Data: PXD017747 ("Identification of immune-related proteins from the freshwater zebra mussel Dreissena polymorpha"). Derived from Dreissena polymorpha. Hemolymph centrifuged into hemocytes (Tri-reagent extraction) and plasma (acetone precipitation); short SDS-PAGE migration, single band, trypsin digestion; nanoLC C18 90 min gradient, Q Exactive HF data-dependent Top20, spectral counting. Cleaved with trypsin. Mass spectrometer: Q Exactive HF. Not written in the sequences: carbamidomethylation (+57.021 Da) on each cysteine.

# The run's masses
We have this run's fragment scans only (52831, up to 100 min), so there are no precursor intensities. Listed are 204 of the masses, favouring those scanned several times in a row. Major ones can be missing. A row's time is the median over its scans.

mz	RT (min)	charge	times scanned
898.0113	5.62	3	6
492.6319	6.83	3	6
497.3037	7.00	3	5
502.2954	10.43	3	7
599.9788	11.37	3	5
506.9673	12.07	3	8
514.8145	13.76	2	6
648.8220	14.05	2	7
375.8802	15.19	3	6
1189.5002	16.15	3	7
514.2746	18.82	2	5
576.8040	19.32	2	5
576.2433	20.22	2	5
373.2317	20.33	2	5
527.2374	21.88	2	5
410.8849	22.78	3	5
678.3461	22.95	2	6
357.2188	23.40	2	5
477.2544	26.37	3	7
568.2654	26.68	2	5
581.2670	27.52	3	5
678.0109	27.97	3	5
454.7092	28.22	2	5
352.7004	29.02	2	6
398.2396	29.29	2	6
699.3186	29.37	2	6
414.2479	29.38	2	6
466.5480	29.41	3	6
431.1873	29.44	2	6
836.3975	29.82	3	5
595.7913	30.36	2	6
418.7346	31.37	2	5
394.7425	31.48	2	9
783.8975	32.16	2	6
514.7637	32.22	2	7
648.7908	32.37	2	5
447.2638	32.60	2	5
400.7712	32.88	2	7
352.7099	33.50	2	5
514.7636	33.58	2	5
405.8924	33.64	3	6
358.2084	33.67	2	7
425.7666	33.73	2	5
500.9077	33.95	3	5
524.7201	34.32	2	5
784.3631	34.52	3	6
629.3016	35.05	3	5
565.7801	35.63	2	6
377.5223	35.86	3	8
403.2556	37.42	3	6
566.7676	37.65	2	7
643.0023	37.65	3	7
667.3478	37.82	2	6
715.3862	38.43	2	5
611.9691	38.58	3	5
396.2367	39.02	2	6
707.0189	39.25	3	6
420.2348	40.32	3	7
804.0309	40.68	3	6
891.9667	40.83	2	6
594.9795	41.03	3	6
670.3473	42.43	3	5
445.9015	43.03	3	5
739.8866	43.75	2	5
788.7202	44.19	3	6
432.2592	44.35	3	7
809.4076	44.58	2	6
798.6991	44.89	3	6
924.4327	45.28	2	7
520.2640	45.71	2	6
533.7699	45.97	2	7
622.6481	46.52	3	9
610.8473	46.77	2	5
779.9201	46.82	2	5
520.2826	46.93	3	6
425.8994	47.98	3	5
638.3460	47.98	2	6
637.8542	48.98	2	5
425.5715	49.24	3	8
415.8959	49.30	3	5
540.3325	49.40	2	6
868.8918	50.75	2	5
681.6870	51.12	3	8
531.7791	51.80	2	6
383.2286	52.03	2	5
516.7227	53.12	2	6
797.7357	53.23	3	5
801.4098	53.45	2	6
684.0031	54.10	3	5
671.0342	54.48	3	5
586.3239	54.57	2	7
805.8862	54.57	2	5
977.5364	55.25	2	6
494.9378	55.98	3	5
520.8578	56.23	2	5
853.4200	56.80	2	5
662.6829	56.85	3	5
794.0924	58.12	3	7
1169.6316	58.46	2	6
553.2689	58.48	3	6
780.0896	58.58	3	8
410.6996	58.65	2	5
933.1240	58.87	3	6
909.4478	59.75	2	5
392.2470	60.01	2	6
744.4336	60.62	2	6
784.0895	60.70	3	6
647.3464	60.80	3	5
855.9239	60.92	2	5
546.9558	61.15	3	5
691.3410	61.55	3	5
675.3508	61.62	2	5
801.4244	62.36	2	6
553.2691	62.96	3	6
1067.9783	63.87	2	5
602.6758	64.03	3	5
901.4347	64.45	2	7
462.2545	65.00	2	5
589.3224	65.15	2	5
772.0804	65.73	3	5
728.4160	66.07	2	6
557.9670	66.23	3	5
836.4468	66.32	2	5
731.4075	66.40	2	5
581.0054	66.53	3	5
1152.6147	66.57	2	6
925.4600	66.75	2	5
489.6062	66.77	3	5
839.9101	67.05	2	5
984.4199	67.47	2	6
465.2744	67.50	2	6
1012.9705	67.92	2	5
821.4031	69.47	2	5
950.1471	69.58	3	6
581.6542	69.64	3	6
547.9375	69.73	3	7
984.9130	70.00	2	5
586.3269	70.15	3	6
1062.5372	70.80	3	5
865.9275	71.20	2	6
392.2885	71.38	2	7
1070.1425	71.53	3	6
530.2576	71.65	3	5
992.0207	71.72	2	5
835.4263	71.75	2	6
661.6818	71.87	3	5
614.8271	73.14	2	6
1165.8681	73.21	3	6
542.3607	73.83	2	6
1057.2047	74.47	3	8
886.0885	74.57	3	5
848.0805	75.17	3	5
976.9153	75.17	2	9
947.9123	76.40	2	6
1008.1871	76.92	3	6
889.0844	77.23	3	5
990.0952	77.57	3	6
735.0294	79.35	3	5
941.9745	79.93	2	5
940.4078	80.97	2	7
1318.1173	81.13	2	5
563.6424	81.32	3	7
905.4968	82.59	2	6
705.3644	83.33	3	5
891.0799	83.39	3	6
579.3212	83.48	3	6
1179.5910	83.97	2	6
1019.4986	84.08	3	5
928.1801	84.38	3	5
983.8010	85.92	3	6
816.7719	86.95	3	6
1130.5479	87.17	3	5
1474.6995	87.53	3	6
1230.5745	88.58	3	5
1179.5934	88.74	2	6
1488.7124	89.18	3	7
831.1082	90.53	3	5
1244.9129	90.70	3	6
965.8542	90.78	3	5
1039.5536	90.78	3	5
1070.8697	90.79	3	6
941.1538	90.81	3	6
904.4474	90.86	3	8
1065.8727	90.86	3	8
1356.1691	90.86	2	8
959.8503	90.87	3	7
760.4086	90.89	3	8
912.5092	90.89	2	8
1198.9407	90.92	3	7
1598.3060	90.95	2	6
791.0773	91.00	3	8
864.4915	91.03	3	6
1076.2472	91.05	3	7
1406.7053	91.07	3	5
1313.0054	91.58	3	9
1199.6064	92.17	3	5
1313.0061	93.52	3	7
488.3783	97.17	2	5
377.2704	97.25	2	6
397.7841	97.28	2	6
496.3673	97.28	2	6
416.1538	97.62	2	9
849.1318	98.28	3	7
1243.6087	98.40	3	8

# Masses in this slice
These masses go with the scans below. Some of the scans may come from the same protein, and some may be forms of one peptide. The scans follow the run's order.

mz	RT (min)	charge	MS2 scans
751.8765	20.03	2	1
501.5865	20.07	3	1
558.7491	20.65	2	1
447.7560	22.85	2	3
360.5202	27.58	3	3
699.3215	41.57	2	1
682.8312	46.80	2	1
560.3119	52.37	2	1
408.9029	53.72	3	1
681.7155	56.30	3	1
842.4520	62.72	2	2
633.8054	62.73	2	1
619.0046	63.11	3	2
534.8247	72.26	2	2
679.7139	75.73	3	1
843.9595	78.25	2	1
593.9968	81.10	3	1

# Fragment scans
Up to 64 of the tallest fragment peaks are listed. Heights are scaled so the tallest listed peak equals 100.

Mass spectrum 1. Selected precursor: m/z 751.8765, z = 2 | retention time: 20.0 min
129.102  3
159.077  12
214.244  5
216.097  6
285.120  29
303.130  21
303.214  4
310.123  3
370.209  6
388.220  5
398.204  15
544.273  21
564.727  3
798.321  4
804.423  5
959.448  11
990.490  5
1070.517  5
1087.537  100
Annotation:
m/z 303.214: y2
m/z 804.423: y7
m/z 990.490: y9
m/z 1087.537: y10
m/z 544.273: y10^2
m/z 159.077: b2
m/z 216.097: b3
m/z 303.130: b4
m/z 129.102: y1-18
m/z 1070.517: y10-17
m/z 285.120: b4-18
m/z 398.204: b5-18
Likeliest peptide: SAGSIPGESSTPERK
Estimated probability: 99%
Runners-up: none in contention
From: RHD domain-containing protein (DPMN_096311, A0A9D4L9H9)

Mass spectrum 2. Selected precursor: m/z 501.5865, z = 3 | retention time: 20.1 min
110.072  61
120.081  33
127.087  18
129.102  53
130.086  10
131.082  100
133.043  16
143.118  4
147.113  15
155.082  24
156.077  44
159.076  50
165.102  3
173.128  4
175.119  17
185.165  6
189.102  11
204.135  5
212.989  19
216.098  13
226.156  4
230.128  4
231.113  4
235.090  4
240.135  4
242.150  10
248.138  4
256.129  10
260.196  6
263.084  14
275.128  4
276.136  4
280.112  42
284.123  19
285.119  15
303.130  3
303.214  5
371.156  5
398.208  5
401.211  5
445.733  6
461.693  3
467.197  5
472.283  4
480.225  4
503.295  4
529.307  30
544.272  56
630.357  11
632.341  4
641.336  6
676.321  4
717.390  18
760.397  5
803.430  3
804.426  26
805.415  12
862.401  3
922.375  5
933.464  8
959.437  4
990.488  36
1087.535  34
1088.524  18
Same neutral mass as scan 1, at another charge and at about the same time. Recurring here: scan 1's b2, b3, b4, y2, y7, y9, y10 and y10^2.
Annotation:
m/z 147.113: y1
m/z 303.214: y2
m/z 529.307: y4
m/z 630.357: y5
m/z 717.390: y6
m/z 804.426: y7
m/z 933.464: y8
m/z 990.488: y9
m/z 1087.535: y10
m/z 544.272: y10^2
m/z 159.076: b2
m/z 216.098: b3
m/z 303.130: b4
m/z 129.102: y1-18
m/z 130.086: y1-17
m/z 285.119: b4-18
m/z 398.208: b5-18
m/z 131.082: a2
m/z 127.087: int. PG-28
m/z 155.082: int. PG
m/z 284.123: int. PGE
m/z 371.156: int. PGES
Likeliest peptide: SAGSIPGESSTPERK
Estimated probability: 99%
Runners-up: none in contention
From: RHD domain-containing protein (DPMN_096311, A0A9D4L9H9)

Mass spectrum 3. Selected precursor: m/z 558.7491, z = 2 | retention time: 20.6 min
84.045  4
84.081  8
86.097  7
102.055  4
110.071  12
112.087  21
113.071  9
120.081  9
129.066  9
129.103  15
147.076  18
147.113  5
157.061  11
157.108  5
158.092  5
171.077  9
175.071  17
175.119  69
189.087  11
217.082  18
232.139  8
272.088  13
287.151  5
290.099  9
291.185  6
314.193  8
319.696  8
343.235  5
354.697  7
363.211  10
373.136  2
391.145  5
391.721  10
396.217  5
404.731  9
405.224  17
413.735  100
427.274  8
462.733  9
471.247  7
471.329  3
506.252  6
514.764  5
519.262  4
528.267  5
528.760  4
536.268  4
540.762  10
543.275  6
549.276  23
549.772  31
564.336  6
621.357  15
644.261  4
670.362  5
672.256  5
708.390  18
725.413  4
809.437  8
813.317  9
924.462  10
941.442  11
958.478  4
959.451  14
Annotation:
m/z 175.119: y1
m/z 232.139: y2
m/z 813.317: y6
m/z 157.108: y1-18
m/z 158.092: y1-17
m/z 287.151: b2-17
m/z 84.045: immonium E-18
m/z 102.055: immonium E
m/z 112.087: immonium R-17
m/z 120.081: immonium F
Likeliest peptide: FRYECEGR
Estimated probability: 90%
Runners-up: none in contention
From: RHD domain-containing protein (DPMN_096311, A0A9D4L9H9)

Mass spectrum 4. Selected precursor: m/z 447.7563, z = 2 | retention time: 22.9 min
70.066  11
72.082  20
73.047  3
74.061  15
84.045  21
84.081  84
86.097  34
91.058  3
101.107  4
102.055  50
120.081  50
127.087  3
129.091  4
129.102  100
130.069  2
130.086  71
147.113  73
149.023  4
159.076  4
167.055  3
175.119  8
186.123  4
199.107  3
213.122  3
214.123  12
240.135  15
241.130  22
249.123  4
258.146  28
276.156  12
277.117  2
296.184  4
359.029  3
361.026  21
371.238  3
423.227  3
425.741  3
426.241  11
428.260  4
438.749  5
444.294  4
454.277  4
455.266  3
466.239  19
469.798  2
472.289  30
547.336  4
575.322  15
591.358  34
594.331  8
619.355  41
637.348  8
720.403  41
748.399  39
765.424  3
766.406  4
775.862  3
Annotation:
m/z 147.113: y1
m/z 276.156: y2
m/z 423.227: y3
m/z 637.348: y5
m/z 371.238: b3
m/z 472.289: b4
m/z 619.355: b5
m/z 748.399: b6
m/z 129.102: y1-18
m/z 130.086: y1-17
m/z 258.146: y2-18
m/z 241.130: b2-17
m/z 454.277: b4-18
m/z 455.266: b4-17
m/z 74.061: a1
m/z 444.294: a4
m/z 591.358: a5
m/z 720.403: a6
m/z 438.749: precursor-18^2
m/z 249.123: int. TF
m/z 277.117: int. FE
m/z 84.045: immonium E-18
m/z 84.081: immonium K-17
m/z 86.097: immonium L/I
m/z 101.107: immonium K
m/z 102.055: immonium E
m/z 120.081: immonium F
Likeliest peptide: TRITFEK
Estimated probability: 95%
Runners-up: none in contention
From: C1q domain-containing protein (DPMN_101474, A0A9D4LJE6)

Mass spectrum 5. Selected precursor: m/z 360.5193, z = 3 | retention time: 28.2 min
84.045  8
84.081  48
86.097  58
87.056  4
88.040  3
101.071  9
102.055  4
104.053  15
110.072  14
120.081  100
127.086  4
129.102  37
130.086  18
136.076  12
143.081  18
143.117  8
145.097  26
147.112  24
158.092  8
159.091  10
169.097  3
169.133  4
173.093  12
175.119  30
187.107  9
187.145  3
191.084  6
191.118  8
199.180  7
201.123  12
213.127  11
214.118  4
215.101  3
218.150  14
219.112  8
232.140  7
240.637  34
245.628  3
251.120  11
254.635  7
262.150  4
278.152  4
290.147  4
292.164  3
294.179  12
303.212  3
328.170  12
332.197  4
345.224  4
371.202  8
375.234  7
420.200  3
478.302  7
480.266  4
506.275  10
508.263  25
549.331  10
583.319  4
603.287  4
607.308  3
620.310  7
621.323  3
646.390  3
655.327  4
Annotation:
m/z 147.112: y1
m/z 294.179: y2
m/z 371.202: b3
m/z 508.263: b4
m/z 254.635: b4^2
m/z 655.327: b5
m/z 328.170: b5^2
m/z 129.102: y1-18
m/z 130.086: y1-17
m/z 120.081: b2-17^2
m/z 245.628: b4-18^2
m/z 480.266: a4
m/z 84.081: immonium K-17
m/z 88.040: immonium D
m/z 104.053: immonium M
m/z 110.072: immonium H
Likeliest peptide: VRDHFMFK
Estimated probability: 95%
Runners-up: none in contention
From: Major vault protein (DPMN_006608, A0A9D4MVN2)

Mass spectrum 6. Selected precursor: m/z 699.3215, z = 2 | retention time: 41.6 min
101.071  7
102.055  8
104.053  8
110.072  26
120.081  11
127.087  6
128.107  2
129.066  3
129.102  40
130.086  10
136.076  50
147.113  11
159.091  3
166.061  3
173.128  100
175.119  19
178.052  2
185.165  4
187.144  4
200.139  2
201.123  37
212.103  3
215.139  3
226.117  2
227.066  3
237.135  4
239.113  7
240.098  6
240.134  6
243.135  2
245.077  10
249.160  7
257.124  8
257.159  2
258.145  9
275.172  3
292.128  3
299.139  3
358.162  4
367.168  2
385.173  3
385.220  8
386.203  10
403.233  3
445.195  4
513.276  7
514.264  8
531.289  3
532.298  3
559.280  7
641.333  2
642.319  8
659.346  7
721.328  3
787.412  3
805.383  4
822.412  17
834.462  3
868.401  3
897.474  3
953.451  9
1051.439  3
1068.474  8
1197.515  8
Annotation:
m/z 147.113: y1
m/z 275.172: y2
m/z 403.233: y3
m/z 531.289: y4
m/z 659.346: y5
m/z 822.412: y6
m/z 953.451: y7
m/z 1068.474: y8
m/z 1197.515: y9
m/z 201.123: b2
m/z 445.195: b4
m/z 129.102: y1-18
m/z 130.086: y1-17
m/z 257.159: y2-18
m/z 258.145: y2-17
m/z 385.220: y3-18
m/z 386.203: y3-17
m/z 513.276: y4-18
m/z 514.264: y4-17
m/z 642.319: y5-17
m/z 805.383: y6-17
m/z 1051.439: y8-17
m/z 173.128: a2
m/z 215.139: int. LE-28
m/z 227.066: int. ED-18
m/z 243.135: int. LE
m/z 245.077: int. ED
m/z 257.124: int. QQ
m/z 292.128: int. YQ
m/z 358.162: int. LED
m/z 101.071: immonium Q
m/z 102.055: immonium E
m/z 104.053: immonium M
m/z 136.076: immonium Y
Likeliest peptide: SLEDMYQQQQK
Estimated probability: 99%
Runners-up: none in contention
From: C1q domain-containing protein (DPMN_101474, A0A9D4LJE6)

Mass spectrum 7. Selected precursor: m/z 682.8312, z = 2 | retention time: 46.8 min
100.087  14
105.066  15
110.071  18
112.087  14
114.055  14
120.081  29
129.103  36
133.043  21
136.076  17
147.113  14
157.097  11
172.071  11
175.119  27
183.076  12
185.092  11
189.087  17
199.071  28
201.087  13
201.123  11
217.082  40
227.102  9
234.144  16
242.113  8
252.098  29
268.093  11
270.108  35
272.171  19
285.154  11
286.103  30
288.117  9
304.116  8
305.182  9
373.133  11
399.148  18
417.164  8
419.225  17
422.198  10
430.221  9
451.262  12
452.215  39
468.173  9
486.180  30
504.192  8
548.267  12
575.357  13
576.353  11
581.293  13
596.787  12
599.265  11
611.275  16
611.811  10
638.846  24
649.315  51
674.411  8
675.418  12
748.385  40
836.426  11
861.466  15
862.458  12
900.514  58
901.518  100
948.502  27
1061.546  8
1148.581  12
Annotation:
m/z 147.113: y1
m/z 234.144: y2
m/z 305.182: y3
m/z 419.225: y4
m/z 548.267: y5
m/z 649.315: y6
m/z 748.385: y7
m/z 861.466: y8
m/z 948.502: y9
m/z 114.055: b1
m/z 201.087: b2
m/z 288.117: b3
m/z 417.164: b4
m/z 504.192: b5
m/z 129.103: y1-18
m/z 183.076: b2-18
m/z 270.108: b3-18
m/z 399.148: b4-18
m/z 486.180: b5-18
m/z 599.265: b6-18
m/z 286.103: int. SSE-18
m/z 304.116: int. SSE
Likeliest peptide: (+42.01)-ASSESLVTENASK
Estimated probability: 99%
Runners-up: none in contention
From: Prefoldin subunit 3 (DPMN_040951, A0A9D4HVI8)

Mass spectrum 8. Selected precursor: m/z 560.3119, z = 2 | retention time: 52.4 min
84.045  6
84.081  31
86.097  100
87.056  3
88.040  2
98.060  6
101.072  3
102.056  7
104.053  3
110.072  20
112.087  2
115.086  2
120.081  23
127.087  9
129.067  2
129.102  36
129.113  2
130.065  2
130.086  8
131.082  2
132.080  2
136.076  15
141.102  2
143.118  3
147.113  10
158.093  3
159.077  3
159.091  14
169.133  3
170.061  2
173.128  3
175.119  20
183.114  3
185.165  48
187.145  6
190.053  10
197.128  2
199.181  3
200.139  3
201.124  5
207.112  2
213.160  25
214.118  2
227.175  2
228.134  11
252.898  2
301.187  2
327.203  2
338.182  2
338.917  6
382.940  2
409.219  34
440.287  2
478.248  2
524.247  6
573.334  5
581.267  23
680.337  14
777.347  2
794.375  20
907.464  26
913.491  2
Annotation:
m/z 175.119: y1
m/z 338.182: y2
m/z 409.219: y3
m/z 524.247: y4
m/z 581.267: y5
m/z 680.337: y6
m/z 794.375: y7
m/z 907.464: y8
m/z 213.160: b2
m/z 440.287: b4
m/z 158.093: y1-17
m/z 777.347: y7-17
m/z 185.165: a2
m/z 199.181: int. IL-28
m/z 200.139: int. LN-28
m/z 214.118: int. NV
m/z 227.175: int. IL
m/z 228.134: int. LN
m/z 327.203: int. LNV
m/z 86.097: immonium L/I
m/z 87.056: immonium N
m/z 112.087: immonium R-17
m/z 129.113: immonium R
m/z 136.076: immonium Y
Likeliest peptide: VILNVGN(+0.98)AYR
Estimated probability: 99%
Runners-up: none in contention
From: C1q domain-containing protein (DPMN_101474, A0A9D4LJE6)

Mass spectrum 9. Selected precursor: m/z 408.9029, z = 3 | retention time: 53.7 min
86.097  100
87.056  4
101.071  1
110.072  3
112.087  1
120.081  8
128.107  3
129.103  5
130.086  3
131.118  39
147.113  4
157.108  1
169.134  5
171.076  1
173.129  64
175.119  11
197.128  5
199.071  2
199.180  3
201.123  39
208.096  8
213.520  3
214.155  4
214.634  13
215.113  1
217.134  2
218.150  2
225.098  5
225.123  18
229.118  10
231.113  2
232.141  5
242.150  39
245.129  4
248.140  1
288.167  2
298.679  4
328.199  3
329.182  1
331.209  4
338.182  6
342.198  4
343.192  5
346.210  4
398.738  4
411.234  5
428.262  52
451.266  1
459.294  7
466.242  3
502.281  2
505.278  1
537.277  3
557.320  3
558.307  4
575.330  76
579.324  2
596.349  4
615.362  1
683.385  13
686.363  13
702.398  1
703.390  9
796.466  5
Annotation:
m/z 147.113: y1
m/z 218.150: y2
m/z 346.210: y3
m/z 459.294: y4
m/z 596.349: y5
m/z 298.679: y5^2
m/z 683.385: y6
m/z 342.198: y6^2
m/z 796.466: y7
m/z 398.738: y7^2
m/z 201.123: b2
m/z 129.103: y1-18
m/z 130.086: y1-17
m/z 328.199: y3-18
m/z 329.182: y3-17
m/z 579.324: y5-17
m/z 173.129: a2
m/z 338.182: int. ISH
m/z 451.266: int. IISH
m/z 466.242: int. SHLQ
m/z 86.097: immonium L/I
m/z 101.071: immonium Q
m/z 110.072: immonium H
Likeliest peptide: SLDIISHLQAK
Estimated probability: 99%
Runners-up: none in contention
From: Prefoldin subunit 3 (DPMN_040951, A0A9D4HVI8)

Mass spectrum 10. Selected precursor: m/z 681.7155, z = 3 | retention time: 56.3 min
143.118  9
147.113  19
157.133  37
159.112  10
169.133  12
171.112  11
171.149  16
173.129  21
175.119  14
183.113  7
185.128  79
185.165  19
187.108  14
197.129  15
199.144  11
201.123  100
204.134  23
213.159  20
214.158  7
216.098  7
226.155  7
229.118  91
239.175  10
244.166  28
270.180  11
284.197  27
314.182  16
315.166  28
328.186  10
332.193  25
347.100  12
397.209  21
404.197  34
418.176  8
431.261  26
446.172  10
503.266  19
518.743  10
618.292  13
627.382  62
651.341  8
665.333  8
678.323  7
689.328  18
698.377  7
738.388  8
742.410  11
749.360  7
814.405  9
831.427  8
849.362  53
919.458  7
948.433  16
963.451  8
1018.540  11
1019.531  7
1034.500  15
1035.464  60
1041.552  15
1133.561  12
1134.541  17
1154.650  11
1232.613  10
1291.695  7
Annotation:
m/z 147.113: y1
m/z 204.134: y2
m/z 332.193: y3
m/z 431.261: y4
m/z 627.382: y6
m/z 742.410: y7
m/z 1041.552: y10
m/z 1154.650: y11
m/z 1291.695: y12
m/z 738.388: y14^2
m/z 185.128: b2
m/z 284.197: b3
m/z 187.108: y2-17
m/z 314.182: y3-18
m/z 315.166: y3-17
m/z 157.133: a2
m/z 270.180: int. AVV
Likeliest peptide: IAVVANPSHLEAVDPVVQGK
Estimated probability: 99%
Runners-up: none in contention
From: oxoglutarate dehydrogenase (succinyl-transferring) (DPMN_024570, A0A9D4LPE3)
Further peaks fit a co-eluting peptide: DLVSVCADVCPK/2 at m/z 681.82, with b2 229.118, y2 244.166, b3 328.186, y3 404.197, y4 503.266, y5 618.292, y6 689.328, y7 849.362, y8 948.433, y9 1035.464

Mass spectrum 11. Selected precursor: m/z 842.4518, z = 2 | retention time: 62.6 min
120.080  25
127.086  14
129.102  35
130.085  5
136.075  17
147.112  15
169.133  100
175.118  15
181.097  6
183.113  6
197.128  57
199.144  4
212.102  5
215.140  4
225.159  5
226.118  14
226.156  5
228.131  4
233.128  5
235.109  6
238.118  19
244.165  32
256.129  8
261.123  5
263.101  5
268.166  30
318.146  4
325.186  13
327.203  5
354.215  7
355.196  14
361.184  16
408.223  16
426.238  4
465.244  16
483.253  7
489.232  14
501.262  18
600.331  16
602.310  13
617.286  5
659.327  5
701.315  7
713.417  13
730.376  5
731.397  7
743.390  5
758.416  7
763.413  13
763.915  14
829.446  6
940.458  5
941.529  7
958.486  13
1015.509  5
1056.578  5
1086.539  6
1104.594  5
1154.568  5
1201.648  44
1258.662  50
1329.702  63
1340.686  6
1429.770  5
Annotation:
m/z 147.112: y1
m/z 244.165: y2
m/z 501.262: y4
m/z 600.331: y5
m/z 713.417: y6
m/z 941.529: y8
m/z 1104.594: y9
m/z 1201.648: y10
m/z 1258.662: y11
m/z 1329.702: y12
m/z 763.413: y14^2
m/z 256.129: b3
m/z 355.196: b4
m/z 426.238: b5
m/z 483.253: b6
m/z 129.102: y1-18
m/z 130.085: y1-17
m/z 226.156: y2-18
m/z 354.215: y3-18
m/z 238.118: b3-18
m/z 408.223: b5-18
m/z 465.244: b6-18
m/z 228.131: a3
m/z 327.203: a4
m/z 169.133: int. PV-28
m/z 197.128: int. PV
m/z 226.118: int. QP
m/z 233.128: int. PY-28
m/z 261.123: int. PY
m/z 268.166: int. PVA
m/z 318.146: int. GPY
m/z 325.186: int. PVAG
m/z 489.232: int. PYVE
m/z 136.075: immonium Y
m/z 763.915: y14^2 M+1
Likeliest peptide: GTPVAGPYVEIVEQPK
Estimated probability: 99%
Runners-up: none in contention
From: RHD domain-containing protein (DPMN_096311, A0A9D4L9H9)

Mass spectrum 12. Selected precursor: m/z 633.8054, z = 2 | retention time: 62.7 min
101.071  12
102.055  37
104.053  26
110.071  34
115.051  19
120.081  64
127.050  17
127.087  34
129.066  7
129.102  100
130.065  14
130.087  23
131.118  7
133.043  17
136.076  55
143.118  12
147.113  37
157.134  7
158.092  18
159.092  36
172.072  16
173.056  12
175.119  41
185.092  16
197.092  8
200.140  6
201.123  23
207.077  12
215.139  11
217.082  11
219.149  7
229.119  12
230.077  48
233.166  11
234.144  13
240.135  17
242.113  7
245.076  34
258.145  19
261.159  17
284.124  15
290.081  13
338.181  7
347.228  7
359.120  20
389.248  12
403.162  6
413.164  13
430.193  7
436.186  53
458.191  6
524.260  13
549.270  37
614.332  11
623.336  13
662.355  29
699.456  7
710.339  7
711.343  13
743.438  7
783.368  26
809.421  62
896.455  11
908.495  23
Annotation:
m/z 147.113: y1
m/z 436.186: y3
m/z 549.270: y4
m/z 662.355: y5
m/z 809.421: y6
m/z 908.495: y7
m/z 115.051: b2
m/z 230.077: b3
m/z 359.120: b4
m/z 458.191: b5
m/z 129.102: y1-18
m/z 130.087: y1-17
m/z 258.145: y2-18
m/z 430.193: a5
m/z 403.162: int. LCE
m/z 102.055: immonium E
m/z 120.081: immonium F
m/z 133.043: immonium C(cam)
Likeliest peptide: GGDEVFLLCEK
Estimated probability: 99%
Runners-up: none in contention
From: RHD domain-containing protein (DPMN_096311, A0A9D4L9H9)

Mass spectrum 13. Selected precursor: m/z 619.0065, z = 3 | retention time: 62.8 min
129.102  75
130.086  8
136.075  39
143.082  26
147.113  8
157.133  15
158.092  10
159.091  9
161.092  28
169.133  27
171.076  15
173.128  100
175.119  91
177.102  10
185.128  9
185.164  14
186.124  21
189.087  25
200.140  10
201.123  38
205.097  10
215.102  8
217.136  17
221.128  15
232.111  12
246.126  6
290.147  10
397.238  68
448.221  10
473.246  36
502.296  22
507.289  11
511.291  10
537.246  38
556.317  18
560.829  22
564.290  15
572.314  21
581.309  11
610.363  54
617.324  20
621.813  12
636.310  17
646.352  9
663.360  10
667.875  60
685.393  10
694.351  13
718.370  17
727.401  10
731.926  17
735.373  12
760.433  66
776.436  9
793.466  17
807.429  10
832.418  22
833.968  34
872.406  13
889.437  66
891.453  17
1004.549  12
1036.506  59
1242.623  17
Annotation:
m/z 175.119: y1
m/z 581.309: y4
m/z 793.466: y6
m/z 397.238: y6^2
m/z 511.291: y8^2
m/z 560.829: y9^2
m/z 610.363: y10^2
m/z 667.875: y11^2
m/z 731.926: y12^2
m/z 760.433: y13^2
m/z 507.289: y13^3
m/z 833.968: y14^2
m/z 556.317: y14^3
m/z 189.087: b2
m/z 735.373: b7
m/z 158.092: y1-17
m/z 564.290: y4-17
m/z 663.360: y5-17
m/z 776.436: y6-17
m/z 1004.549: y8-17
m/z 502.296: y8-18^2
m/z 171.076: b2-18
m/z 161.092: a2
m/z 177.102: int. FG-28
m/z 186.124: int. GK
m/z 205.097: int. FG
m/z 215.102: int. DV
m/z 448.221: int. FGKD
m/z 136.075: immonium Y
Likeliest peptide: STFGKDVVIDLVSYRR
Estimated probability: 99%
Runners-up: none in contention
From: oxoglutarate dehydrogenase (succinyl-transferring) (DPMN_024570, A0A9D4LPE3)

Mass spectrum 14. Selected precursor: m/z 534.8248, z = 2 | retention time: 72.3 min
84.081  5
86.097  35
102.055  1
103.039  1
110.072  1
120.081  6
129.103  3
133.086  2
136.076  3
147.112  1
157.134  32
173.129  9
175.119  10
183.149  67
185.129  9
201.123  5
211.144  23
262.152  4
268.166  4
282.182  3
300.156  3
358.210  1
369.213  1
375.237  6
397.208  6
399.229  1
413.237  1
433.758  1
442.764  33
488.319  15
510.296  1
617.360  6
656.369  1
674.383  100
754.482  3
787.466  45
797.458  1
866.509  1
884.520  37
Annotation:
m/z 175.119: y1
m/z 262.152: y2
m/z 375.237: y3
m/z 488.319: y4
m/z 617.360: y5
m/z 674.383: y6
m/z 787.466: y7
m/z 884.520: y8
m/z 442.764: y8^2
m/z 185.129: b2
m/z 282.182: b3
m/z 358.210: y3-17
m/z 656.369: y6-18
m/z 866.509: y8-18
m/z 433.758: y8-18^2
m/z 157.134: a2
m/z 173.129: int. LS-28
m/z 183.149: int. LP-28
m/z 201.123: int. LS
m/z 211.144: int. LP
m/z 268.166: int. PLG
m/z 300.156: int. LGE
m/z 397.208: int. PLGE
m/z 413.237: int. LGEI
m/z 510.296: int. PLGEI
m/z 86.097: immonium L/I
m/z 102.055: immonium E
Likeliest peptide: ALPLGEILSR
Estimated probability: 99%
Runners-up: none in contention
From: oxoglutarate dehydrogenase (succinyl-transferring) (DPMN_024570, A0A9D4LPE3)

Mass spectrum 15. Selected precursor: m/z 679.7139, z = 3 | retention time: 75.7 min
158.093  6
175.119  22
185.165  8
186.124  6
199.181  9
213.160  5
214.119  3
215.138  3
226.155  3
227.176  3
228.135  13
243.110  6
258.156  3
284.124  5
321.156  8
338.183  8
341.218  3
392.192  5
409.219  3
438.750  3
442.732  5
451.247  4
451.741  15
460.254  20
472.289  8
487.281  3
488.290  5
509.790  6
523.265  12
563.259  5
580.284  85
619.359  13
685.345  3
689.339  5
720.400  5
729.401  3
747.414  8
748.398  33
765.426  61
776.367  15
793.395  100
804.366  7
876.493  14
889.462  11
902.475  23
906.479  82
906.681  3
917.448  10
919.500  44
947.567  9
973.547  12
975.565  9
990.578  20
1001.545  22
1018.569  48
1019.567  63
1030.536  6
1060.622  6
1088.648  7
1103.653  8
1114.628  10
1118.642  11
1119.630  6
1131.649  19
Relative to scan 4, the neutral mass is about 1142.62 Da heavier. The peaks in common include that scan's b4, b5 and b6.
Annotation:
m/z 175.119: y1
m/z 338.183: y2
m/z 409.219: y3
m/z 523.265: y4
m/z 580.284: y5
m/z 793.395: y7
m/z 906.479: y8
m/z 1019.567: y9
m/z 1118.642: y10
m/z 258.156: b2
m/z 186.124: b3^2
m/z 472.289: b4
m/z 619.359: b5
m/z 748.398: b6
m/z 919.500: b7
m/z 460.254: b7^2
m/z 1018.569: b8
m/z 509.790: b8^2
m/z 1131.649: b9
m/z 158.093: y1-17
m/z 321.156: y2-17
m/z 392.192: y3-17
m/z 563.259: y5-17
m/z 776.367: y7-17
m/z 889.462: y8-17
m/z 228.135: b4-17^2
m/z 902.475: b7-17
m/z 451.247: b7-18^2
m/z 451.741: b7-17^2
m/z 1001.545: b8-17
m/z 1114.628: b9-17
m/z 720.400: a6
m/z 990.578: a8
m/z 1103.653: a9
m/z 185.165: int. VI-28
m/z 199.181: int. IL-28
m/z 213.160: int. VI
m/z 214.119: int. NV
m/z 215.138: int. IT
m/z 227.176: int. IL
m/z 243.110: int. GNA
m/z 341.218: int. ILN
Likeliest peptide: TRITFEK(+43.01)VILNVGNAYR
Estimated probability: 90%
Runners-up: none in contention
From: C1q domain-containing protein (DPMN_101474, A0A9D4LJE6)

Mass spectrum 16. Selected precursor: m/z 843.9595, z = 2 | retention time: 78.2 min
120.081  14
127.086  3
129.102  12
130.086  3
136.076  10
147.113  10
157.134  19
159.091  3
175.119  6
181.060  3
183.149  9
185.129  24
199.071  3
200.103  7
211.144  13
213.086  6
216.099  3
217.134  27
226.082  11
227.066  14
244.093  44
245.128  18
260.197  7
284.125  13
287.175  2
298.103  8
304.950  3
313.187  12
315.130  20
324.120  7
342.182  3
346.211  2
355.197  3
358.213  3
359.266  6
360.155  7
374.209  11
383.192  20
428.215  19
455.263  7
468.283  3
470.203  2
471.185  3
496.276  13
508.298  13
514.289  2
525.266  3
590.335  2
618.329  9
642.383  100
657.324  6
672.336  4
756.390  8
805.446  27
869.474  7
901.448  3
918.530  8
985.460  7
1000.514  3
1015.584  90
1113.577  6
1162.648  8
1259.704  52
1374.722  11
Annotation:
m/z 147.113: y1
m/z 260.197: y2
m/z 359.266: y3
m/z 642.383: y6
m/z 805.446: y7
m/z 918.530: y8
m/z 1015.584: y9
m/z 508.298: y9^2
m/z 1162.648: y10
m/z 1259.704: y11
m/z 1374.722: y12
m/z 185.129: b2
m/z 313.187: b3
m/z 428.215: b4
m/z 525.266: b5
m/z 672.336: b6
m/z 129.102: y1-18
m/z 130.086: y1-17
m/z 157.134: a2
m/z 183.149: int. PL-28
m/z 200.103: int. AQ
m/z 211.144: int. PL
m/z 213.086: int. DP
m/z 216.099: int. QD-28
m/z 217.134: int. PF-28
m/z 244.093: int. QD
m/z 245.128: int. PF
m/z 284.125: int. PGE
m/z 315.130: int. AQD
m/z 342.182: int. PFP
m/z 358.213: int. FPL
m/z 360.155: int. DPF
m/z 374.209: int. PLY
m/z 383.192: int. PGEV
m/z 455.263: int. PFPL
m/z 496.276: int. PGEVL
m/z 618.329: int. PFPLY
m/z 657.324: int. PLYPGE
m/z 120.081: immonium F
m/z 136.076: immonium Y
Likeliest peptide: LAQDPFPLYPGEVLK
Estimated probability: 99%
Runners-up: none in contention
From: Major vault protein (DPMN_006608, A0A9D4MVN2)

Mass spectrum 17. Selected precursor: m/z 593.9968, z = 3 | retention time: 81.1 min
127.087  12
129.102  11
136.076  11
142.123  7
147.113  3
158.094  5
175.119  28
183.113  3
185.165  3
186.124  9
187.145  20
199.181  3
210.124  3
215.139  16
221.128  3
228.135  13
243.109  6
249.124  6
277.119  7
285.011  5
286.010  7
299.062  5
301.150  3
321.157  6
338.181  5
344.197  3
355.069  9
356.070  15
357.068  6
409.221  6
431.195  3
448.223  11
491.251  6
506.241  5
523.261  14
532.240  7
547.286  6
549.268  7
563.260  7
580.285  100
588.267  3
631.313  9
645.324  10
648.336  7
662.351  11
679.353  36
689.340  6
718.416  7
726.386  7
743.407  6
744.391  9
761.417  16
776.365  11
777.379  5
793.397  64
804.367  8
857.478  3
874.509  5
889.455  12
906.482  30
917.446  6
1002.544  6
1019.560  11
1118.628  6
Compared with scan 15, the neutral mass is about 257.15 Da lighter. Shared peaks include that scan's y2, y3, y4, y5, y7, y8, y9 and y10. Moved by the same mass: that scan's b4 to 215.139 (b2 here), b6 to 491.251 (b4 here), b7 to 662.351 (b5 here), b8 to 761.417 (b6 here), b9 to 874.509 (b7 here).
Annotation:
m/z 175.119: y1
m/z 338.181: y2
m/z 409.221: y3
m/z 523.261: y4
m/z 580.285: y5
m/z 679.353: y6
m/z 793.397: y7
m/z 906.482: y8
m/z 1019.560: y9
m/z 1118.628: y10
m/z 215.139: b2
m/z 491.251: b4
m/z 662.351: b5
m/z 761.417: b6
m/z 874.509: b7
m/z 158.094: y1-17
m/z 321.157: y2-17
m/z 506.241: y4-17
m/z 563.260: y5-17
m/z 776.365: y7-17
m/z 889.455: y8-17
m/z 1002.544: y9-17
m/z 344.197: b3-18
m/z 645.324: b5-17
m/z 743.407: b6-18
m/z 744.391: b6-17
m/z 857.478: b7-17
m/z 187.145: a2
m/z 221.128: int. TF-28
m/z 228.135: int. LN
m/z 243.109: int. GNA
m/z 249.124: int. TF
m/z 277.119: int. FE
m/z 301.150: int. EK(+43.01)
m/z 448.223: int. FEK(+43.01)
m/z 547.286: int. FEK(+43.01)V
m/z 549.268: int. TFEK(+43.01)
m/z 136.076: immonium Y
Likeliest peptide: ITFEK(+43.01)VILNVGNAYR
Estimated probability: 90%
Runners-up: none in contention
From: C1q domain-containing protein (DPMN_101474, A0A9D4LJE6)

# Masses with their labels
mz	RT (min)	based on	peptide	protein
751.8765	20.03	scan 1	SAGSIPGESSTPERK	RHD domain-containing protein (A0A9D4L9H9)
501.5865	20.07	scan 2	SAGSIPGESSTPERK	RHD domain-containing protein (A0A9D4L9H9)
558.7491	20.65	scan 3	FRYECEGR	RHD domain-containing protein (A0A9D4L9H9)
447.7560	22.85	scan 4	TRITFEK	C1q domain-containing protein (A0A9D4LJE6)
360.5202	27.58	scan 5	VRDHFMFK	Major vault protein (A0A9D4MVN2)
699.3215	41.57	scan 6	SLEDMYQQQQK	C1q domain-containing protein (A0A9D4LJE6)
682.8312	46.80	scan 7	(+42.01)-ASSESLVTENASK	Prefoldin subunit 3 (A0A9D4HVI8)
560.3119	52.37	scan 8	VILNVGN(+0.98)AYR	C1q domain-containing protein (A0A9D4LJE6)
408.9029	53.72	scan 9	SLDIISHLQAK	Prefoldin subunit 3 (A0A9D4HVI8)
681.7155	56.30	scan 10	IAVVANPSHLEAVDPVVQGK	oxoglutarate dehydrogenase (succinyl-transferring) (A0A9D4LPE3)
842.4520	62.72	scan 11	GTPVAGPYVEIVEQPK	RHD domain-containing protein (A0A9D4L9H9)
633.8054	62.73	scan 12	GGDEVFLLCEK	RHD domain-containing protein (A0A9D4L9H9)
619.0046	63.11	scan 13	STFGKDVVIDLVSYRR	oxoglutarate dehydrogenase (succinyl-transferring) (A0A9D4LPE3)
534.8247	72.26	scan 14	ALPLGEILSR	oxoglutarate dehydrogenase (succinyl-transferring) (A0A9D4LPE3)
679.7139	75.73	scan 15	TRITFEK(+43.01)VILNVGNAYR	C1q domain-containing protein (A0A9D4LJE6)
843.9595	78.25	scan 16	LAQDPFPLYPGEVLK	Major vault protein (A0A9D4MVN2)
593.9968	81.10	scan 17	ITFEK(+43.01)VILNVGNAYR	C1q domain-containing protein (A0A9D4LJE6)

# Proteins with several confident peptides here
- Scans 1, 2, 3, 11 and 12: 4 peptides of RHD domain-containing protein (DPMN_096311, A0A9D4L9H9). These scans cover residues 66-81, 87-109 and 259-269 of its 643 residues.
- Scans 4, 6, 8, 15 and 17: 5 peptides of C1q domain-containing protein (DPMN_101474, A0A9D4LJE6). These scans cover residues 82-92 and 148-164 of its 327 residues.
- Scans 5 and 16: 2 peptides of Major vault protein (DPMN_006608, A0A9D4MVN2). These scans cover residues 97-111 and 612-619 of its 863 residues.
- Scans 7 and 9: 2 peptides of Prefoldin subunit 3 (DPMN_040951, A0A9D4HVI8). These scans cover residues 2-14 and 77-87 of its 190 residues.
- Scans 10, 13 and 14: 3 peptides of oxoglutarate dehydrogenase (succinyl-transferring) (DPMN_024570, A0A9D4LPE3). These scans cover residues 57-66, 225-244 and 352-367 of its 420 residues.